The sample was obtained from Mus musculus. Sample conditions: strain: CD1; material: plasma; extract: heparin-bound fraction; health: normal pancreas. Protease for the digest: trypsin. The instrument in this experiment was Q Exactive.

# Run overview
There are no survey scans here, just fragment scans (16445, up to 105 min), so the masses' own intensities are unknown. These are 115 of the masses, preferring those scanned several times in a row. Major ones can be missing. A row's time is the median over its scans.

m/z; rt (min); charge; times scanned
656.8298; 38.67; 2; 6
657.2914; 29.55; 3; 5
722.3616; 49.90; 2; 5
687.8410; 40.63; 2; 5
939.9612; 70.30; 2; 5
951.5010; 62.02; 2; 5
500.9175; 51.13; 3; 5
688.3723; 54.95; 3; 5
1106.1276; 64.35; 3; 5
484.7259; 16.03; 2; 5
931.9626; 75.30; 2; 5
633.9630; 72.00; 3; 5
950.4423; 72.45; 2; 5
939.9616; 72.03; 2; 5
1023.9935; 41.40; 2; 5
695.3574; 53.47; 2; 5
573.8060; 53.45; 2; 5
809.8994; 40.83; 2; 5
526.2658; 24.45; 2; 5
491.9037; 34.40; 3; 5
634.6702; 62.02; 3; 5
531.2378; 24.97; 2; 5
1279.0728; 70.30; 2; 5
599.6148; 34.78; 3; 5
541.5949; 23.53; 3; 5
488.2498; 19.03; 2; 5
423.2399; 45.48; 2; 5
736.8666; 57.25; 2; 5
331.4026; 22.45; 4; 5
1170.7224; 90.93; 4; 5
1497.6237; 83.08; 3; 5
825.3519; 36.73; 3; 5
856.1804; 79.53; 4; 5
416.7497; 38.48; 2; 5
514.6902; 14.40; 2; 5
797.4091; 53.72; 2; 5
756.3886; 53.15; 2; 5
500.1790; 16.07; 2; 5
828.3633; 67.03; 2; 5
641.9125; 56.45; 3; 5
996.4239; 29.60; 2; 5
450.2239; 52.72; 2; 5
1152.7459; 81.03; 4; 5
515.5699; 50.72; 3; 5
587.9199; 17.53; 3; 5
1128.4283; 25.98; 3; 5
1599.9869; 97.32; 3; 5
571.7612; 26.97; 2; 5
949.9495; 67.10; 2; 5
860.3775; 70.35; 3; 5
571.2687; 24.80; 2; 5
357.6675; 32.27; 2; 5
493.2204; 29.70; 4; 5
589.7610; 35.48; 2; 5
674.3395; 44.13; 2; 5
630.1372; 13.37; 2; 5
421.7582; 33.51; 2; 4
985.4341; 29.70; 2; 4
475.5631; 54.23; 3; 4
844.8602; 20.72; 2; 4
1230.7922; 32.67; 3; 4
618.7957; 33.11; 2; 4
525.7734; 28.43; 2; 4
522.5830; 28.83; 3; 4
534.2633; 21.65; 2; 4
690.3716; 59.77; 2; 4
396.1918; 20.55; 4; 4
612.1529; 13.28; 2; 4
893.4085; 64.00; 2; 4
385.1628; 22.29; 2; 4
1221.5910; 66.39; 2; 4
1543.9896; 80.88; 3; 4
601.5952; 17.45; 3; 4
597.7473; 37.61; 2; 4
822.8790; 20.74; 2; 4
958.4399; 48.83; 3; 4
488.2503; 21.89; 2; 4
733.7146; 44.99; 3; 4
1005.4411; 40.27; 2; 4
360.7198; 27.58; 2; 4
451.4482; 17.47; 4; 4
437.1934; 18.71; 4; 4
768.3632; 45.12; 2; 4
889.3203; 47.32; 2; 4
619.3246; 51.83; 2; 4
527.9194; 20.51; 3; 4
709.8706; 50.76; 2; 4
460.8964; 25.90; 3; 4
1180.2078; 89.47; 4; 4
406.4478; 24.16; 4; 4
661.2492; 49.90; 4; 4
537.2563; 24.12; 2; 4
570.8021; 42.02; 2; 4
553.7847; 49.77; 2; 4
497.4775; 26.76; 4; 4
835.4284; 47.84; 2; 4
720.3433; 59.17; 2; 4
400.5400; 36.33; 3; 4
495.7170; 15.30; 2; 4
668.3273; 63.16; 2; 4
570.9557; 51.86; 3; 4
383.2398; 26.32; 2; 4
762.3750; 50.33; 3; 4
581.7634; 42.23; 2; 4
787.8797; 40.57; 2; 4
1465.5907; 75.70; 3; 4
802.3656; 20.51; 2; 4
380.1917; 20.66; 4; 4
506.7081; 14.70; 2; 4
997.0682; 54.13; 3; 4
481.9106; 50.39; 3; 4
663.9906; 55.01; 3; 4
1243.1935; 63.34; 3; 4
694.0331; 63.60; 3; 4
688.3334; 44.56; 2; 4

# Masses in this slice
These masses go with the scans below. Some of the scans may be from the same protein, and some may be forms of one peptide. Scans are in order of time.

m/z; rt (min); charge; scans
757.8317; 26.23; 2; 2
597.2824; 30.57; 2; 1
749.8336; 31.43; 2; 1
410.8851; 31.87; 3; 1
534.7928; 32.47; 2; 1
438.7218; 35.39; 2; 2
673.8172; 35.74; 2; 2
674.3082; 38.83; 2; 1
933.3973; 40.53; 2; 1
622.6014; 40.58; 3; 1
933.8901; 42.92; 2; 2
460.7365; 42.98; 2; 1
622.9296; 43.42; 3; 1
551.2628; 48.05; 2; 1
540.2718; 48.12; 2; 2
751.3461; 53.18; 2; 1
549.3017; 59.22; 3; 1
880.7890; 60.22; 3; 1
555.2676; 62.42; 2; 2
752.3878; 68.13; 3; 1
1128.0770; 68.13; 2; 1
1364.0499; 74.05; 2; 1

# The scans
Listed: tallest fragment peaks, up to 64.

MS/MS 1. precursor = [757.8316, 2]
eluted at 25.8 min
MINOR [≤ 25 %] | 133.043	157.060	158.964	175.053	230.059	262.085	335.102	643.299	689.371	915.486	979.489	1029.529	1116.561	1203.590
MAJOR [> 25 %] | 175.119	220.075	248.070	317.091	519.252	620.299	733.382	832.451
Rank 1: C(+57.02)SSSNM(+15.99)VLTGSAER - near certain, 99%
Protein: Complement C2 (Gm20547, B8JJN0)
Fragment ions:
133.04 → a(1)
175.12 → y(1)
220.08 → a(2)
230.06 → b(2)-H2O
248.07 → b(2)
262.09 → NM(+15.99) internal
317.09 → b(3)-H2O
335.10 → b(3)
519.25 → y(5)
620.30 → y(6)
733.38 → y(7)
832.45 → y(8)
915.49 → y(9)-CH4SO
979.49 → y(9)
1029.53 → y(10)-CH4SO
1116.56 → y(11)-CH4SO
1203.59 → y(12)-CH4SO

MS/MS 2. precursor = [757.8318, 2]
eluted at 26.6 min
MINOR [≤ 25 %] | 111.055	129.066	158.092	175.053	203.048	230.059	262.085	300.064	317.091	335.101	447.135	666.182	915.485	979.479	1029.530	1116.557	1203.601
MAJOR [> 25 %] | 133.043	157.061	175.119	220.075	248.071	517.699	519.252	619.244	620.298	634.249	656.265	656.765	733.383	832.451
Same precursor as scan 1. The peaks in common include scan 1's b(2), b(3), y(1), y(5), y(6), y(7), y(8) and y(9).
Rank 1: C(+57.02)SSSNM(+15.99)VLTGSAER - near certain, 99%
Protein: Complement C2 (Gm20547, B8JJN0)
Fragment ions:
133.04 → a(1)
158.09 → y(1)-NH3
175.12 → y(1)
220.08 → a(2)
230.06 → b(2)-H2O
248.07 → b(2)
262.09 → NM(+15.99) internal
317.09 → b(3)-H2O
335.10 → b(3)
519.25 → y(5)
620.30 → y(6)
666.18 → b(6)-NH3
733.38 → y(7)
832.45 → y(8)
915.49 → y(9)-CH4SO
979.48 → y(9)
1029.53 → y(10)-CH4SO
1116.56 → y(11)-CH4SO
1203.60 → y(12)-CH4SO

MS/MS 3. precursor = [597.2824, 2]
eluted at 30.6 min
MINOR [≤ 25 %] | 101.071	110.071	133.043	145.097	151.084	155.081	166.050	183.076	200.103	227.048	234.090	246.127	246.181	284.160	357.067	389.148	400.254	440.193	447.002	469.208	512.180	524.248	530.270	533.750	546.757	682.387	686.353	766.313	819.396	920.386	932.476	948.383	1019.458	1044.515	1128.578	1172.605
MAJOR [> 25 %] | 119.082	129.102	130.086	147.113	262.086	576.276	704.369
Rank 1: TC(+57.02)LDPNAPGVK, carrying a sodium ion in place of a proton (+21.982 Da) at an undetermined site - very likely, 90%
Protein: Chemokine subfamily B Cys-X-Cys (Ppbp, Q9EQI5)
Fragment ions:
129.10 → y(1)-H2O
130.09 → y(1)-NH3
133.04 → immonium C(cam)
147.11 → y(1)
234.09 → a(2)
246.18 → y(2)
262.09 → b(2)
400.25 → y(4)
512.18 → b(4)
546.76 → y(10)^2+
682.39 → y(7)
819.40 → y(8)
920.39 → a(9)
932.48 → y(9)
948.38 → b(9)

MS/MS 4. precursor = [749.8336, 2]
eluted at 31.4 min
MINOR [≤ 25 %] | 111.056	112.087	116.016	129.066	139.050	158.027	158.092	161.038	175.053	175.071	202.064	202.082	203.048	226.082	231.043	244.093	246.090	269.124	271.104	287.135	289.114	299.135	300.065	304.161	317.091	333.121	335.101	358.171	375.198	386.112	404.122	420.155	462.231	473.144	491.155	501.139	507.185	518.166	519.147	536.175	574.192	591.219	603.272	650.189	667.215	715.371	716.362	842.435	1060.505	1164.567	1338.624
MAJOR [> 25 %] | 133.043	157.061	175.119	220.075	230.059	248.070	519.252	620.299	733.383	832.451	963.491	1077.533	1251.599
Compared with scan 1, this peptide measures about 16.00 Da lighter. Shared peaks include that scan's b(2), b(3), y(1), y(5), y(6), y(7) and y(8). Shifted by that mass: scan 1's y(9) to 963.49.
Rank 1: C(+57.02)SSSNMVLTGSAER - near certain, 99%
Protein: Complement C2 (Gm20547, B8JJN0)
Fragment ions:
112.09 → immonium R-NH3
133.04 → a(1)
157.06 → SS-H2O internal
158.09 → y(1)-NH3
175.07 → SS internal
175.12 → y(1)
202.08 → SN internal
220.08 → a(2)
230.06 → b(2)-H2O
246.09 → NM internal
248.07 → b(2)
271.10 → SSN-H2O internal
287.14 → y(2)-NH3
289.11 → SSN internal
304.16 → y(2)
317.09 → b(3)-H2O
333.12 → SNM internal
335.10 → b(3)
358.17 → y(3)-NH3
375.20 → y(3)
404.12 → b(4)-H2O
420.16 → SSNM internal
462.23 → y(4)
518.17 → b(5)-H2O
519.15 → b(5)-NH3
519.25 → y(5)
536.18 → b(5)
603.27 → y(6)-NH3
620.30 → y(6)
650.19 → b(6)-NH3
667.22 → b(6)
715.37 → y(7)-H2O
716.36 → y(7)-NH3
733.38 → y(7)
832.45 → y(8)
963.49 → y(9)
1060.51 → y(10)-NH3
1077.53 → y(10)
1164.57 → y(11)
1251.60 → y(12)
1338.62 → y(13)

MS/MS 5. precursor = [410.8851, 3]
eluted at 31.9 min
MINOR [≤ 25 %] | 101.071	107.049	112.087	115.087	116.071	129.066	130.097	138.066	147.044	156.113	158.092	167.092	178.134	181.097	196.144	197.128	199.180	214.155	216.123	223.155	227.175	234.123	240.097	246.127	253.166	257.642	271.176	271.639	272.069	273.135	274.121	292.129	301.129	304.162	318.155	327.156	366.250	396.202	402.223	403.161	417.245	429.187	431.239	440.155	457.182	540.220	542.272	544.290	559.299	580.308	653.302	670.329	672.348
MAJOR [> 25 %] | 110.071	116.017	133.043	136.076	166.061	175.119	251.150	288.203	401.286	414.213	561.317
Rank 1: IHYQQC(+57.02)LLR - near certain, 99%
Protein: Transcobalamin-2 (Tcn2, O88968)
Fragment ions:
101.07 → immonium Q
110.07 → immonium H
112.09 → immonium R-NH3
133.04 → immonium C(cam)
136.08 → immonium Y
158.09 → y(1)-NH3
175.12 → y(1)
199.18 → LL-CO internal
223.16 → a(2)
227.18 → LL internal
246.13 → C(+57.02)L-CO internal
251.15 → b(2)
271.18 → y(2)-NH3
271.64 → b(4)^2+
273.14 → HY-CO internal
274.12 → C(+57.02)L internal
288.20 → y(2)
292.13 → YQ internal
301.13 → HY internal
327.16 → b(5)-NH3^2+
396.20 → b(3)-H2O
401.29 → y(3)
414.21 → b(3)
429.19 → HYQ internal
542.27 → b(4)
544.29 → y(4)-NH3
561.32 → y(4)
653.30 → b(5)-NH3
670.33 → b(5)
672.35 → y(5)-NH3

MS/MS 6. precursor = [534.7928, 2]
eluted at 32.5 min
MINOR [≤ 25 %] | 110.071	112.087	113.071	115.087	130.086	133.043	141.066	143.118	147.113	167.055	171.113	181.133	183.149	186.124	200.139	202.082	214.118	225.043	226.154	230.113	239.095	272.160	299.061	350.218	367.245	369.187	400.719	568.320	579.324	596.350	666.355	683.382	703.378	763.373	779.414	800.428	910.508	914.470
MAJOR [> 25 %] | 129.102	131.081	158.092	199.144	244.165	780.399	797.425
Rank 1: no confident match

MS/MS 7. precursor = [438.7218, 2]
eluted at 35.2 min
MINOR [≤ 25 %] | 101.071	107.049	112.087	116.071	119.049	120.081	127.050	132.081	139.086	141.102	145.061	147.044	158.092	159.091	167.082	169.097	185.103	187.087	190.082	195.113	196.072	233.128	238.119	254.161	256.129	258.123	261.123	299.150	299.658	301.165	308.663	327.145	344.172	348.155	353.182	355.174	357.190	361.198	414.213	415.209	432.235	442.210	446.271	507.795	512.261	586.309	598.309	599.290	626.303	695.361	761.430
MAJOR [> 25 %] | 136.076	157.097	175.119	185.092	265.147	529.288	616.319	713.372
Rank 1: YPSPAWR - near certain, 99%
Protein: Complement C2 (Gm20547, B8JJN0)
Fragment ions:
112.09 → immonium R-NH3
136.08 → immonium Y
141.10 → PA-CO internal
157.10 → PS-CO internal
158.09 → y(1)-NH3
159.09 → immonium W
167.08 → PS-H2O internal
169.10 → PA internal
175.12 → y(1)
185.09 → PS internal
233.13 → a(2)
238.12 → SPA-H2O internal
256.13 → SPA internal
258.12 → AW internal
261.12 → b(2)
265.15 → y(4)^2+
299.66 → y(5)-H2O^2+
308.66 → y(5)^2+
344.17 → y(2)-NH3
348.16 → b(3)
353.18 → PSPA internal
355.17 → PAW internal
357.19 → y(6)^2+
361.20 → y(2)
415.21 → y(3)-NH3
432.24 → y(3)
442.21 → SPAW internal
512.26 → y(4)-NH3
529.29 → y(4)
598.31 → y(5)-H2O
599.29 → y(5)-NH3
616.32 → y(5)
695.36 → y(6)-H2O
713.37 → y(6)

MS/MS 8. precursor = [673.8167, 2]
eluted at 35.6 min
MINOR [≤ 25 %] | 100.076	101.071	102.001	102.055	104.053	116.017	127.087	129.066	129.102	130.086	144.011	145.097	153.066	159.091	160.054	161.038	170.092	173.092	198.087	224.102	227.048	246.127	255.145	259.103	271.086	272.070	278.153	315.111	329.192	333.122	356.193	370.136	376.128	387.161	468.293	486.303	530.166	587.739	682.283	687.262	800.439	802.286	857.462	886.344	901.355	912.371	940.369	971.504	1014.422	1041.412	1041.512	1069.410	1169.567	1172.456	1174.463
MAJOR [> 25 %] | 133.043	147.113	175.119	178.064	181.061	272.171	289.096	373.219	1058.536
Rank 1: C(+57.02)QSNGQWLTPR - near certain, 99%
Protein: Complement C2 (Gm20547, B8JJN0)
Fragment ions:
101.07 → immonium Q
133.04 → a(1)
159.09 → immonium W
175.12 → y(1)
255.15 → y(2)-NH3
259.10 → SNG internal
271.09 → b(2)-H2O
272.07 → b(2)-NH3
272.17 → y(2)
289.10 → b(2)
356.19 → y(3)-NH3
373.22 → y(3)
376.13 → b(3)
387.16 → QSNG internal
468.29 → y(4)-H2O
486.30 → y(4)
530.17 → b(5)-NH3
800.44 → y(6)
857.46 → y(7)
971.50 → y(8)
1041.51 → y(9)-NH3
1058.54 → y(9)
1169.57 → y(10)-NH3

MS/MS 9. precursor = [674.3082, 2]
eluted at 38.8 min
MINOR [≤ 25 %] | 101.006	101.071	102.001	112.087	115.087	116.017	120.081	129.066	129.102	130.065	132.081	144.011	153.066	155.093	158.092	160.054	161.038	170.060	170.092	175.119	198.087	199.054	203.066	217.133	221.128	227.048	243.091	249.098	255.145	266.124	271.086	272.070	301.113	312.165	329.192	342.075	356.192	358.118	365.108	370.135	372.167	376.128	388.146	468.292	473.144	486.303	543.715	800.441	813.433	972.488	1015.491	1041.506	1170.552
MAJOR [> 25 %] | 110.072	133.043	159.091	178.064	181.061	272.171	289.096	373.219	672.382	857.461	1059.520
Relative to scan 8, this peptide measures about 0.98 Da heavier. Shared peaks include that scan's b(2), b(3), y(1), y(2), y(3), y(4), y(6) and y(7). Shifted by that mass: that scan's y(8) to 972.49, y(9) to 1059.52.
Rank 1: C(+57.02)QSN(+0.98)GQWLTPR - near certain, 99%
Protein: Complement C2 (Gm20547, B8JJN0)
Fragment ions:
101.07 → immonium Q
112.09 → immonium R-NH3
133.04 → a(1)
158.09 → y(1)-NH3
159.09 → immonium W
175.12 → y(1)
203.07 → SN(+0.98) internal
255.15 → y(2)-NH3
271.09 → b(2)-H2O
272.07 → b(2)-NH3
272.17 → y(2)
289.10 → b(2)
301.11 → N(+0.98)GQ internal
356.19 → y(3)-NH3
358.12 → b(3)-H2O
372.17 → GQW internal
373.22 → y(3)
376.13 → b(3)
388.15 → QSN(+0.98)G internal
468.29 → y(4)-H2O
473.14 → b(4)-H2O
486.30 → y(4)
672.38 → y(5)
800.44 → y(6)
857.46 → y(7)
972.49 → y(8)
1041.51 → y(9)-H2O
1059.52 → y(9)
1170.55 → y(10)-NH3

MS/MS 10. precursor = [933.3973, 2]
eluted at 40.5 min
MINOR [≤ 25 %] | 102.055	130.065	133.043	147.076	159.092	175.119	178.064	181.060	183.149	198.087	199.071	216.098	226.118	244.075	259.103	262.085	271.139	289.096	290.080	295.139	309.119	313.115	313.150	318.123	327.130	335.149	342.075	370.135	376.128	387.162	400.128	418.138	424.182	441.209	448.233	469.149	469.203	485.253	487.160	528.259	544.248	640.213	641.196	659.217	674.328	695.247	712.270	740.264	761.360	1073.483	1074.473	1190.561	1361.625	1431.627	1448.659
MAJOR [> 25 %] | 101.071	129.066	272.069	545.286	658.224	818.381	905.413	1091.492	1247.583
Rank 1: EC(+57.02)QSNGVWSGSEPIC(+57.02)R - near certain, 99%
Protein: Complement C2 (Gm20547, B8JJN0)
Fragment ions:
101.07 → immonium Q
102.06 → a(1)
133.04 → immonium C(cam)
159.09 → immonium W
175.12 → y(1)
198.09 → QS-H2O internal
216.10 → QS internal
259.10 → SNG internal
262.09 → a(2)
271.14 → NGV internal
272.07 → b(2)-H2O
289.10 → C(+57.02)Q internal
290.08 → b(2)
318.12 → y(2)-NH3
335.15 → y(2)
376.13 → C(+57.02)QS internal
387.16 → QSNG internal
400.13 → b(3)-H2O
418.14 → b(3)
448.23 → y(3)
487.16 → b(4)-H2O
528.26 → y(4)-NH3
545.29 → y(4)
658.22 → b(6)-H2O
674.33 → y(5)
761.36 → y(6)
818.38 → y(7)
905.41 → y(8)
1073.48 → y(9)-H2O
1074.47 → y(9)-NH3
1091.49 → y(9)
1190.56 → y(10)
1247.58 → y(11)
1361.63 → y(12)
1431.63 → y(13)-NH3
1448.66 → y(13)

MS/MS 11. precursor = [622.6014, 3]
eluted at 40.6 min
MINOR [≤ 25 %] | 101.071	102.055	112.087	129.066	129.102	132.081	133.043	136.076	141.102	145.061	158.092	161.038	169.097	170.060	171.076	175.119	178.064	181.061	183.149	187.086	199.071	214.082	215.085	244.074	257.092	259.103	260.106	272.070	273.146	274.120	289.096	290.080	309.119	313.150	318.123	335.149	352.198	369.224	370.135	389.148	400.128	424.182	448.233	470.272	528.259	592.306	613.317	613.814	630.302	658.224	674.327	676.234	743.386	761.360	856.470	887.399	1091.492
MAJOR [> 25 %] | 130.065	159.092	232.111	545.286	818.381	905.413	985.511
Same neutral mass as scan 10, in a different charge state and at about the same time. Recurring here: scan 10's y(2), y(3), y(4), y(5), y(6), y(7), y(8) and y(9).
Rank 1: EC(+57.02)QSNGVWSGSEPIC(+57.02)R - near certain, 99%
Protein: Complement C2 (Gm20547, B8JJN0)
Fragment ions:
101.07 → immonium Q
102.06 → a(1)
112.09 → immonium R-NH3
133.04 → immonium C(cam)
145.06 → SG internal
158.09 → y(1)-NH3
159.09 → immonium W
175.12 → y(1)
259.10 → SNG internal
272.07 → b(2)-H2O
273.15 → y(4)^2+
274.12 → WS internal
289.10 → C(+57.02)Q internal
290.08 → b(2)
318.12 → y(2)-NH3
335.15 → y(2)
400.13 → b(3)-H2O
448.23 → y(3)
528.26 → y(4)-NH3
545.29 → y(4)
658.22 → b(6)-H2O
674.33 → y(5)
676.23 → b(6)
761.36 → y(6)
818.38 → y(7)
887.40 → y(8)-H2O
905.41 → y(8)
1091.49 → y(9)
Probably co-isolated: C(+57.02)VEILC(+57.02)TPPR, charge 2, m/z 622.81; its peaks: b(2) 260.11, y(3) 369.22, b(3) 389.15, y(4) 470.27, y(5) 630.30, y(6) 743.39, y(7) 856.47, y(8) 985.51

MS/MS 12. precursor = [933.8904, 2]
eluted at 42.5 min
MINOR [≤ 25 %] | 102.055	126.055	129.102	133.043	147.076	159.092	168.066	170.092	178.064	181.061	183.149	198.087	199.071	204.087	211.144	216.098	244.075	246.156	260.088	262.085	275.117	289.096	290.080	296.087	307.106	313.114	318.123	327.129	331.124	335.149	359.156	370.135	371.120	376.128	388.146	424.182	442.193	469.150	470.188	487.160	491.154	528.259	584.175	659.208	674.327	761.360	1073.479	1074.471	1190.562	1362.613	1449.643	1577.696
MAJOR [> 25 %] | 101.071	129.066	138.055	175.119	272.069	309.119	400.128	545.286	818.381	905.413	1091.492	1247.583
Against scan 11, this peptide measures about 0.98 Da heavier. Shared peaks include scan 11's y(1), y(2), y(4), y(5), y(6), y(7), y(8) and y(9).
Rank 1: EC(+57.02)QSN(+0.98)GVWSGSEPIC(+57.02)R - near certain, 99%
Protein: Complement C2 (Gm20547, B8JJN0)
Fragment ions:
101.07 → immonium Q
102.06 → a(1)
133.04 → immonium C(cam)
159.09 → immonium W
175.12 → y(1)
183.15 → PI-CO internal
198.09 → QS-H2O internal
211.14 → PI internal
216.10 → QS internal
260.09 → SN(+0.98)G internal
262.09 → a(2)
272.07 → b(2)-H2O
289.10 → C(+57.02)Q internal
290.08 → b(2)
313.11 → QSN(+0.98)-H2O internal
318.12 → y(2)-NH3
331.12 → QSN(+0.98) internal
335.15 → y(2)
359.16 → SN(+0.98)GV internal
376.13 → C(+57.02)QS internal
388.15 → QSN(+0.98)G internal
400.13 → b(3)-H2O
487.16 → b(4)-H2O
491.15 → C(+57.02)QSN(+0.98) internal
528.26 → y(4)-NH3
545.29 → y(4)
659.21 → b(6)-H2O
674.33 → y(5)
761.36 → y(6)
818.38 → y(7)
905.41 → y(8)
1073.48 → y(9)-H2O
1074.47 → y(9)-NH3
1091.49 → y(9)
1190.56 → y(10)
1247.58 → y(11)
1362.61 → y(12)
1449.64 → y(13)
1577.70 → y(14)

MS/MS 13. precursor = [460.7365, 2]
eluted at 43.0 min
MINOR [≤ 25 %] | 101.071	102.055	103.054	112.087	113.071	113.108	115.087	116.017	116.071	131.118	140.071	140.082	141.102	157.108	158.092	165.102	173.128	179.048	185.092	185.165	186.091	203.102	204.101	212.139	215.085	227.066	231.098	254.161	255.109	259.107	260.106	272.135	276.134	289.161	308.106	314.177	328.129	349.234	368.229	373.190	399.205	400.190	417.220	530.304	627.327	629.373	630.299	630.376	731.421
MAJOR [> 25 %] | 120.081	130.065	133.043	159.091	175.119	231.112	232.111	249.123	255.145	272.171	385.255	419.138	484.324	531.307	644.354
Rank 1: EFC(+57.02)VIPR - near certain, 99%
Protein: Transcobalamin-2 (Tcn2, O88968)
Fragment ions:
102.06 → a(1)
112.09 → immonium R-NH3
120.08 → immonium F
133.04 → immonium C(cam)
157.11 → y(1)-H2O
158.09 → y(1)-NH3
175.12 → y(1)
232.11 → C(+57.02)V-CO internal
249.12 → a(2)
254.16 → y(2)-H2O
255.15 → y(2)-NH3
259.11 → b(2)-H2O
260.11 → C(+57.02)V internal
272.17 → y(2)
308.11 → FC(+57.02) internal
368.23 → y(3)-NH3
373.19 → C(+57.02)VI internal
385.26 → y(3)
419.14 → b(3)-H2O
484.32 → y(4)
627.33 → y(5)-NH3
644.35 → y(5)

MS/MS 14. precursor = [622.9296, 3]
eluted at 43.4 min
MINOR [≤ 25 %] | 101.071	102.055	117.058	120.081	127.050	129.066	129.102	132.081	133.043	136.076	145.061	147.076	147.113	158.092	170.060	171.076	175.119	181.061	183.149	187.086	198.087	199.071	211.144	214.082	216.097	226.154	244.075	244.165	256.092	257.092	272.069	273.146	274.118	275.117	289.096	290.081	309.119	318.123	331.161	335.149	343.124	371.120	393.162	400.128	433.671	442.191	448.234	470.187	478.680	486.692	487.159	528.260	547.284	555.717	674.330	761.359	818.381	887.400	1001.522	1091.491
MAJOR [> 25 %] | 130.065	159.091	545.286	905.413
The same neutral mass as scan 12, at another charge. Shared peaks include scan 12's y(1), y(2), y(4), y(5), y(6), y(7), y(8) and y(9).
Rank 1: EC(+57.02)QSN(+0.98)GVWSGSEPIC(+57.02)R - very likely, 90%
Protein: Complement C2 (Gm20547, B8JJN0)
Fragment ions:
101.07 → immonium Q
102.06 → a(1)
127.05 → SG-H2O internal
133.04 → immonium C(cam)
145.06 → SG internal
158.09 → y(1)-NH3
159.09 → immonium W
175.12 → y(1)
183.15 → PI-CO internal
198.09 → QS-H2O internal
211.14 → PI internal
216.10 → QS internal
272.07 → b(2)-H2O
273.15 → y(4)^2+
274.12 → WS internal
289.10 → C(+57.02)Q internal
290.08 → b(2)
318.12 → y(2)-NH3
335.15 → y(2)
400.13 → b(3)-H2O
448.23 → y(3)
487.16 → b(4)-H2O
528.26 → y(4)-NH3
545.29 → y(4)
674.33 → y(5)
761.36 → y(6)
818.38 → y(7)
887.40 → y(8)-H2O
905.41 → y(8)
1091.49 → y(9)

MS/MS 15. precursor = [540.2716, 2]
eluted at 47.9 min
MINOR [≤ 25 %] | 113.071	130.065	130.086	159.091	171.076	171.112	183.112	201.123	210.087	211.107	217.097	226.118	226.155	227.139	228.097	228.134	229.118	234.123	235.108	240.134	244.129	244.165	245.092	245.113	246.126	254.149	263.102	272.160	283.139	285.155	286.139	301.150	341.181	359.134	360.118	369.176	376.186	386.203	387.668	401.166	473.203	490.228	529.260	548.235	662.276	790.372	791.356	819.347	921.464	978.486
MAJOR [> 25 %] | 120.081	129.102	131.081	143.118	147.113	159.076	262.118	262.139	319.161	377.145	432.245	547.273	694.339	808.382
Rank 1: TGLNFDLGDK - near certain, 99%
Protein: Complement C2 (Gm20547, B8JJN0)
Fragment ions:
120.08 → immonium F
129.10 → y(1)-H2O
130.09 → y(1)-NH3
131.08 → a(2)
143.12 → GL-CO internal
147.11 → y(1)
159.08 → b(2)
171.11 → GL internal
201.12 → DL-CO internal
228.13 → LN internal
229.12 → DL internal
234.12 → NF-CO internal
235.11 → FD-CO internal
244.13 → y(2)-H2O
244.17 → a(3)
245.11 → y(2)-NH3
254.15 → b(3)-H2O
262.12 → NF internal
262.14 → y(2)
263.10 → FD internal
272.16 → b(3)
285.16 → GLN internal
286.14 → DLG internal
301.15 → y(3)-H2O
319.16 → y(3)
369.18 → b(4)-NH3
376.19 → FDL internal
377.15 → NFD internal
386.20 → b(4)
401.17 → DLGD internal
432.25 → y(4)
490.23 → LNFD internal
529.26 → y(5)-H2O
547.27 → y(5)
694.34 → y(6)
790.37 → y(7)-H2O
791.36 → y(7)-NH3
808.38 → y(7)
921.46 → y(8)
978.49 → y(9)

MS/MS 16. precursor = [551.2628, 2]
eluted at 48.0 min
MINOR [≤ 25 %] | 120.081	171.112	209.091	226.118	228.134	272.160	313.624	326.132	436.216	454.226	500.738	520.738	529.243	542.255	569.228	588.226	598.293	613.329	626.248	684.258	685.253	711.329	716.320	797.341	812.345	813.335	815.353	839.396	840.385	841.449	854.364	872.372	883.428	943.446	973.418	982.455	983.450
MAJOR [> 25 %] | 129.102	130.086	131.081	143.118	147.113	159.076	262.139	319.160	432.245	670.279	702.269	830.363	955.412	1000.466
Relative to scan 15, this peptide measures about 21.98 Da heavier. Shared peaks include scan 15's b(2), b(3), y(1), y(2), y(3) and y(4). Shifted by that mass: that scan's y(6) to 716.32, y(7) to 830.36, y(8) to 943.45, y(9) to 1000.47.
Rank 1: TGLNFDLGDK, carrying a sodium ion in place of a proton (+21.982 Da) at an undetermined site - very likely, 90%
Protein: Complement C2 (Gm20547, B8JJN0)
Fragment ions:
120.08 → immonium F
129.10 → y(1)-H2O
130.09 → y(1)-NH3
131.08 → a(2)
143.12 → GL-CO internal
147.11 → y(1)
159.08 → b(2)
171.11 → GL internal
228.13 → LN internal
262.14 → y(2)
272.16 → b(3)
319.16 → y(3)
432.25 → y(4)
500.74 → y(9)^2+
542.26 → parent-H2O^2+
670.28 → b(6)
716.32 → y(6)
813.34 → y(7)-NH3
830.36 → y(7)
840.39 → b(8)
943.45 → y(8)
955.41 → b(9)
982.46 → y(9)-H2O
983.45 → y(9)-NH3
1000.47 → y(9)

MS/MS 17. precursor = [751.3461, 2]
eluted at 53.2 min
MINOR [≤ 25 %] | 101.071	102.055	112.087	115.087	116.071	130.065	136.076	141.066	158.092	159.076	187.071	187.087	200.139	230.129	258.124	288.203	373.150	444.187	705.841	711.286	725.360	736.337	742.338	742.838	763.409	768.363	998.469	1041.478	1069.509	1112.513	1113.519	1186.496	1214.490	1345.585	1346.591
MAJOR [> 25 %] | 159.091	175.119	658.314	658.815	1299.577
Rank 1: unknown

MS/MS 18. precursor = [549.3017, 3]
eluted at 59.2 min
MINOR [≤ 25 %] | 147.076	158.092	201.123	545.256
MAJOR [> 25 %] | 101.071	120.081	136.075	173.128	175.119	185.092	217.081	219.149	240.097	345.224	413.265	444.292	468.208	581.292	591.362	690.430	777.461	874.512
Rank 1: LSSEQLNPSVFVGLR - near certain, 99%
Protein: Transcobalamin-2 (Tcn2, O88968)
Fragment ions:
101.07 → immonium Q
120.08 → immonium F
158.09 → y(1)-NH3
173.13 → a(2)
175.12 → y(1)
185.09 → PS internal
201.12 → b(2)
217.08 → SE internal
345.22 → y(3)
444.29 → y(4)
545.26 → b(5)
591.36 → y(5)
690.43 → y(6)
777.46 → y(7)
874.51 → y(8)

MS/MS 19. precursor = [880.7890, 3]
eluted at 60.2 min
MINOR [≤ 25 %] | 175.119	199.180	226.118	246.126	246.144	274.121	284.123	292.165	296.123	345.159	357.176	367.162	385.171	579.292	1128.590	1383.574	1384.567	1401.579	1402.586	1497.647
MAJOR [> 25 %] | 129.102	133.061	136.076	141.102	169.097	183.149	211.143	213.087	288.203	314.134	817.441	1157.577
Rank 1: APDTPLLQGIADYKPQDGETIELR - very likely, 90%
Protein: Transcobalamin-2 (Tcn2, O88968)
Fragment ions:
136.08 → immonium Y
141.10 → a(2)
169.10 → b(2)
175.12 → y(1)
183.15 → PL-CO internal
211.14 → PL internal
213.09 → PD internal
226.12 → PQ internal
284.12 → b(3)
288.20 → y(2)
292.17 → YK internal
296.12 → PDT-H2O internal
314.13 → PDT internal
357.18 → a(4)
367.16 → b(4)-H2O
385.17 → b(4)
579.29 → y(10)^2+
817.44 → y(7)
1128.59 → y(20)^2+
1157.58 → y(10)

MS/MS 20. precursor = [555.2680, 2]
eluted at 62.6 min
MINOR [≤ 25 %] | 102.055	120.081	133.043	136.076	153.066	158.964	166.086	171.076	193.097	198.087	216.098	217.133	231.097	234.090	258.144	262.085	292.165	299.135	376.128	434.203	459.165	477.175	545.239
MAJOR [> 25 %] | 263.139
Rank 1: C(+57.02)TNTISGIPF - near certain, 99%
Protein: Chemokine subfamily B Cys-X-Cys (Ppbp, Q9EQI5)
Fragment ions:
120.08 → immonium F
133.04 → a(1)
166.09 → y(1)
198.09 → TN-H2O internal
216.10 → TN internal
234.09 → a(2)
258.14 → ISG internal
262.09 → b(2)
263.14 → y(2)
376.13 → b(3)
459.17 → b(4)-H2O
477.18 → b(4)

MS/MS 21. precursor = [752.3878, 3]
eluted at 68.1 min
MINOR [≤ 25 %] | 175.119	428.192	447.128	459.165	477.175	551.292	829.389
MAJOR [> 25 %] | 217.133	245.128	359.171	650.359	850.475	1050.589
Rank 1: C(+57.02)TNTISGIPFNSISLVNVYR - very likely, 90%
Protein: Chemokine subfamily B Cys-X-Cys (Ppbp, Q9EQI5)
Fragment ions:
175.12 → y(1)
217.13 → PF-CO internal
245.13 → PF internal
359.17 → PFN internal
459.17 → b(4)-H2O
477.18 → b(4)
551.29 → y(4)
650.36 → y(5)
829.39 → b(8)-H2O
850.48 → y(7)
1050.59 → y(9)

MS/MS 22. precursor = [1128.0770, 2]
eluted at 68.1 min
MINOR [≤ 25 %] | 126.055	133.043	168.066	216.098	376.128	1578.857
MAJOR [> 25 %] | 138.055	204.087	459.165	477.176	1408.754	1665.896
Compared with scan 20, this peptide measures about 1145.62 Da heavier. Shared peaks include that scan's b(3) and b(4). Moved by the same mass: scan 20's y(2) to 1408.75 (y(12) here).
Rank 1: C(+57.02)TNTISGIPFNSISLVNVYR - very likely, 90%
Protein: Chemokine subfamily B Cys-X-Cys (Ppbp, Q9EQI5)
Fragment ions:
133.04 → a(1)
216.10 → TN internal
376.13 → b(3)
459.17 → b(4)-H2O
477.18 → b(4)
1408.75 → y(12)
1578.86 → y(14)
1665.90 → y(15)

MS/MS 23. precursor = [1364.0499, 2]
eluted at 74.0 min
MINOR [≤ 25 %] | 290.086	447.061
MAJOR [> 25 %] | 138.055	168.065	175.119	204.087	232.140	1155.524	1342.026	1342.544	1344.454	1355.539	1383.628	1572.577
Rank 1: not identified

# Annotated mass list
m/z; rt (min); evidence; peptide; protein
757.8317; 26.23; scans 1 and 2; C(+57.02)SSSNM(+15.99)VLTGSAER; Complement C2 (B8JJN0)
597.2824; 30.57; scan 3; TC(+57.02)LDPNAPGVK, carrying a sodium ion in place of a proton (+21.982 Da) at an undetermined site; Ppbp
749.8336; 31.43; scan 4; C(+57.02)SSSNMVLTGSAER; Complement C2 (B8JJN0)
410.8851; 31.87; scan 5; IHYQQC(+57.02)LLR; Tcn2
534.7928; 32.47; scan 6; not assigned; -
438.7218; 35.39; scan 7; YPSPAWR; Complement C2 (B8JJN0)
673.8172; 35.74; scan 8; C(+57.02)QSNGQWLTPR; Complement C2 (B8JJN0)
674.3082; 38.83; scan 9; C(+57.02)QSN(+0.98)GQWLTPR; Complement C2 (B8JJN0)
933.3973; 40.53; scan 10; EC(+57.02)QSNGVWSGSEPIC(+57.02)R; Complement C2 (B8JJN0)
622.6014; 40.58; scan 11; EC(+57.02)QSNGVWSGSEPIC(+57.02)R; Complement C2 (B8JJN0)
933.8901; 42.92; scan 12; EC(+57.02)QSN(+0.98)GVWSGSEPIC(+57.02)R; Complement C2 (B8JJN0)
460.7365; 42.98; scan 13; EFC(+57.02)VIPR; Tcn2
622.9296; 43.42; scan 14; EC(+57.02)QSN(+0.98)GVWSGSEPIC(+57.02)R; Complement C2 (B8JJN0)
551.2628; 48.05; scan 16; TGLNFDLGDK plus a sodium ion in place of a proton (+21.982 Da), site not determined; Complement C2 (B8JJN0)
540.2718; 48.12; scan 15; TGLNFDLGDK; Complement C2 (B8JJN0)
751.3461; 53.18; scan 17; not assigned; -
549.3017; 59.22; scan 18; LSSEQLNPSVFVGLR; Tcn2
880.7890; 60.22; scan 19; APDTPLLQGIADYKPQDGETIELR; Tcn2
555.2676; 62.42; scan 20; C(+57.02)TNTISGIPF; Ppbp
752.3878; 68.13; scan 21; C(+57.02)TNTISGIPFNSISLVNVYR; Ppbp
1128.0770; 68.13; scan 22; C(+57.02)TNTISGIPFNSISLVNVYR; Ppbp
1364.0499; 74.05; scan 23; not assigned; -

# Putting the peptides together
- Scans 1, 2, 4, 7, 8, 9, 10, 11, 12, 14, 15 and 16: 5 peptides of Complement C2 (Gm20547, B8JJN0). These scans cover residues 54-60, 62-72, 106-115 and 120-149 of its 1276 residues.
- Scans 3, 20, 21 and 22: 3 peptides of Chemokine subfamily B Cys-X-Cys (Ppbp, Q9EQI5). These scans cover residues 54-73 and 93-103 of its 113 residues.
- Scans 5, 13, 18 and 19: 4 peptides of Transcobalamin-2 (Tcn2, O88968). These scans cover residues 19-25, 45-59, 78-86 and 403-426 of its 430 residues.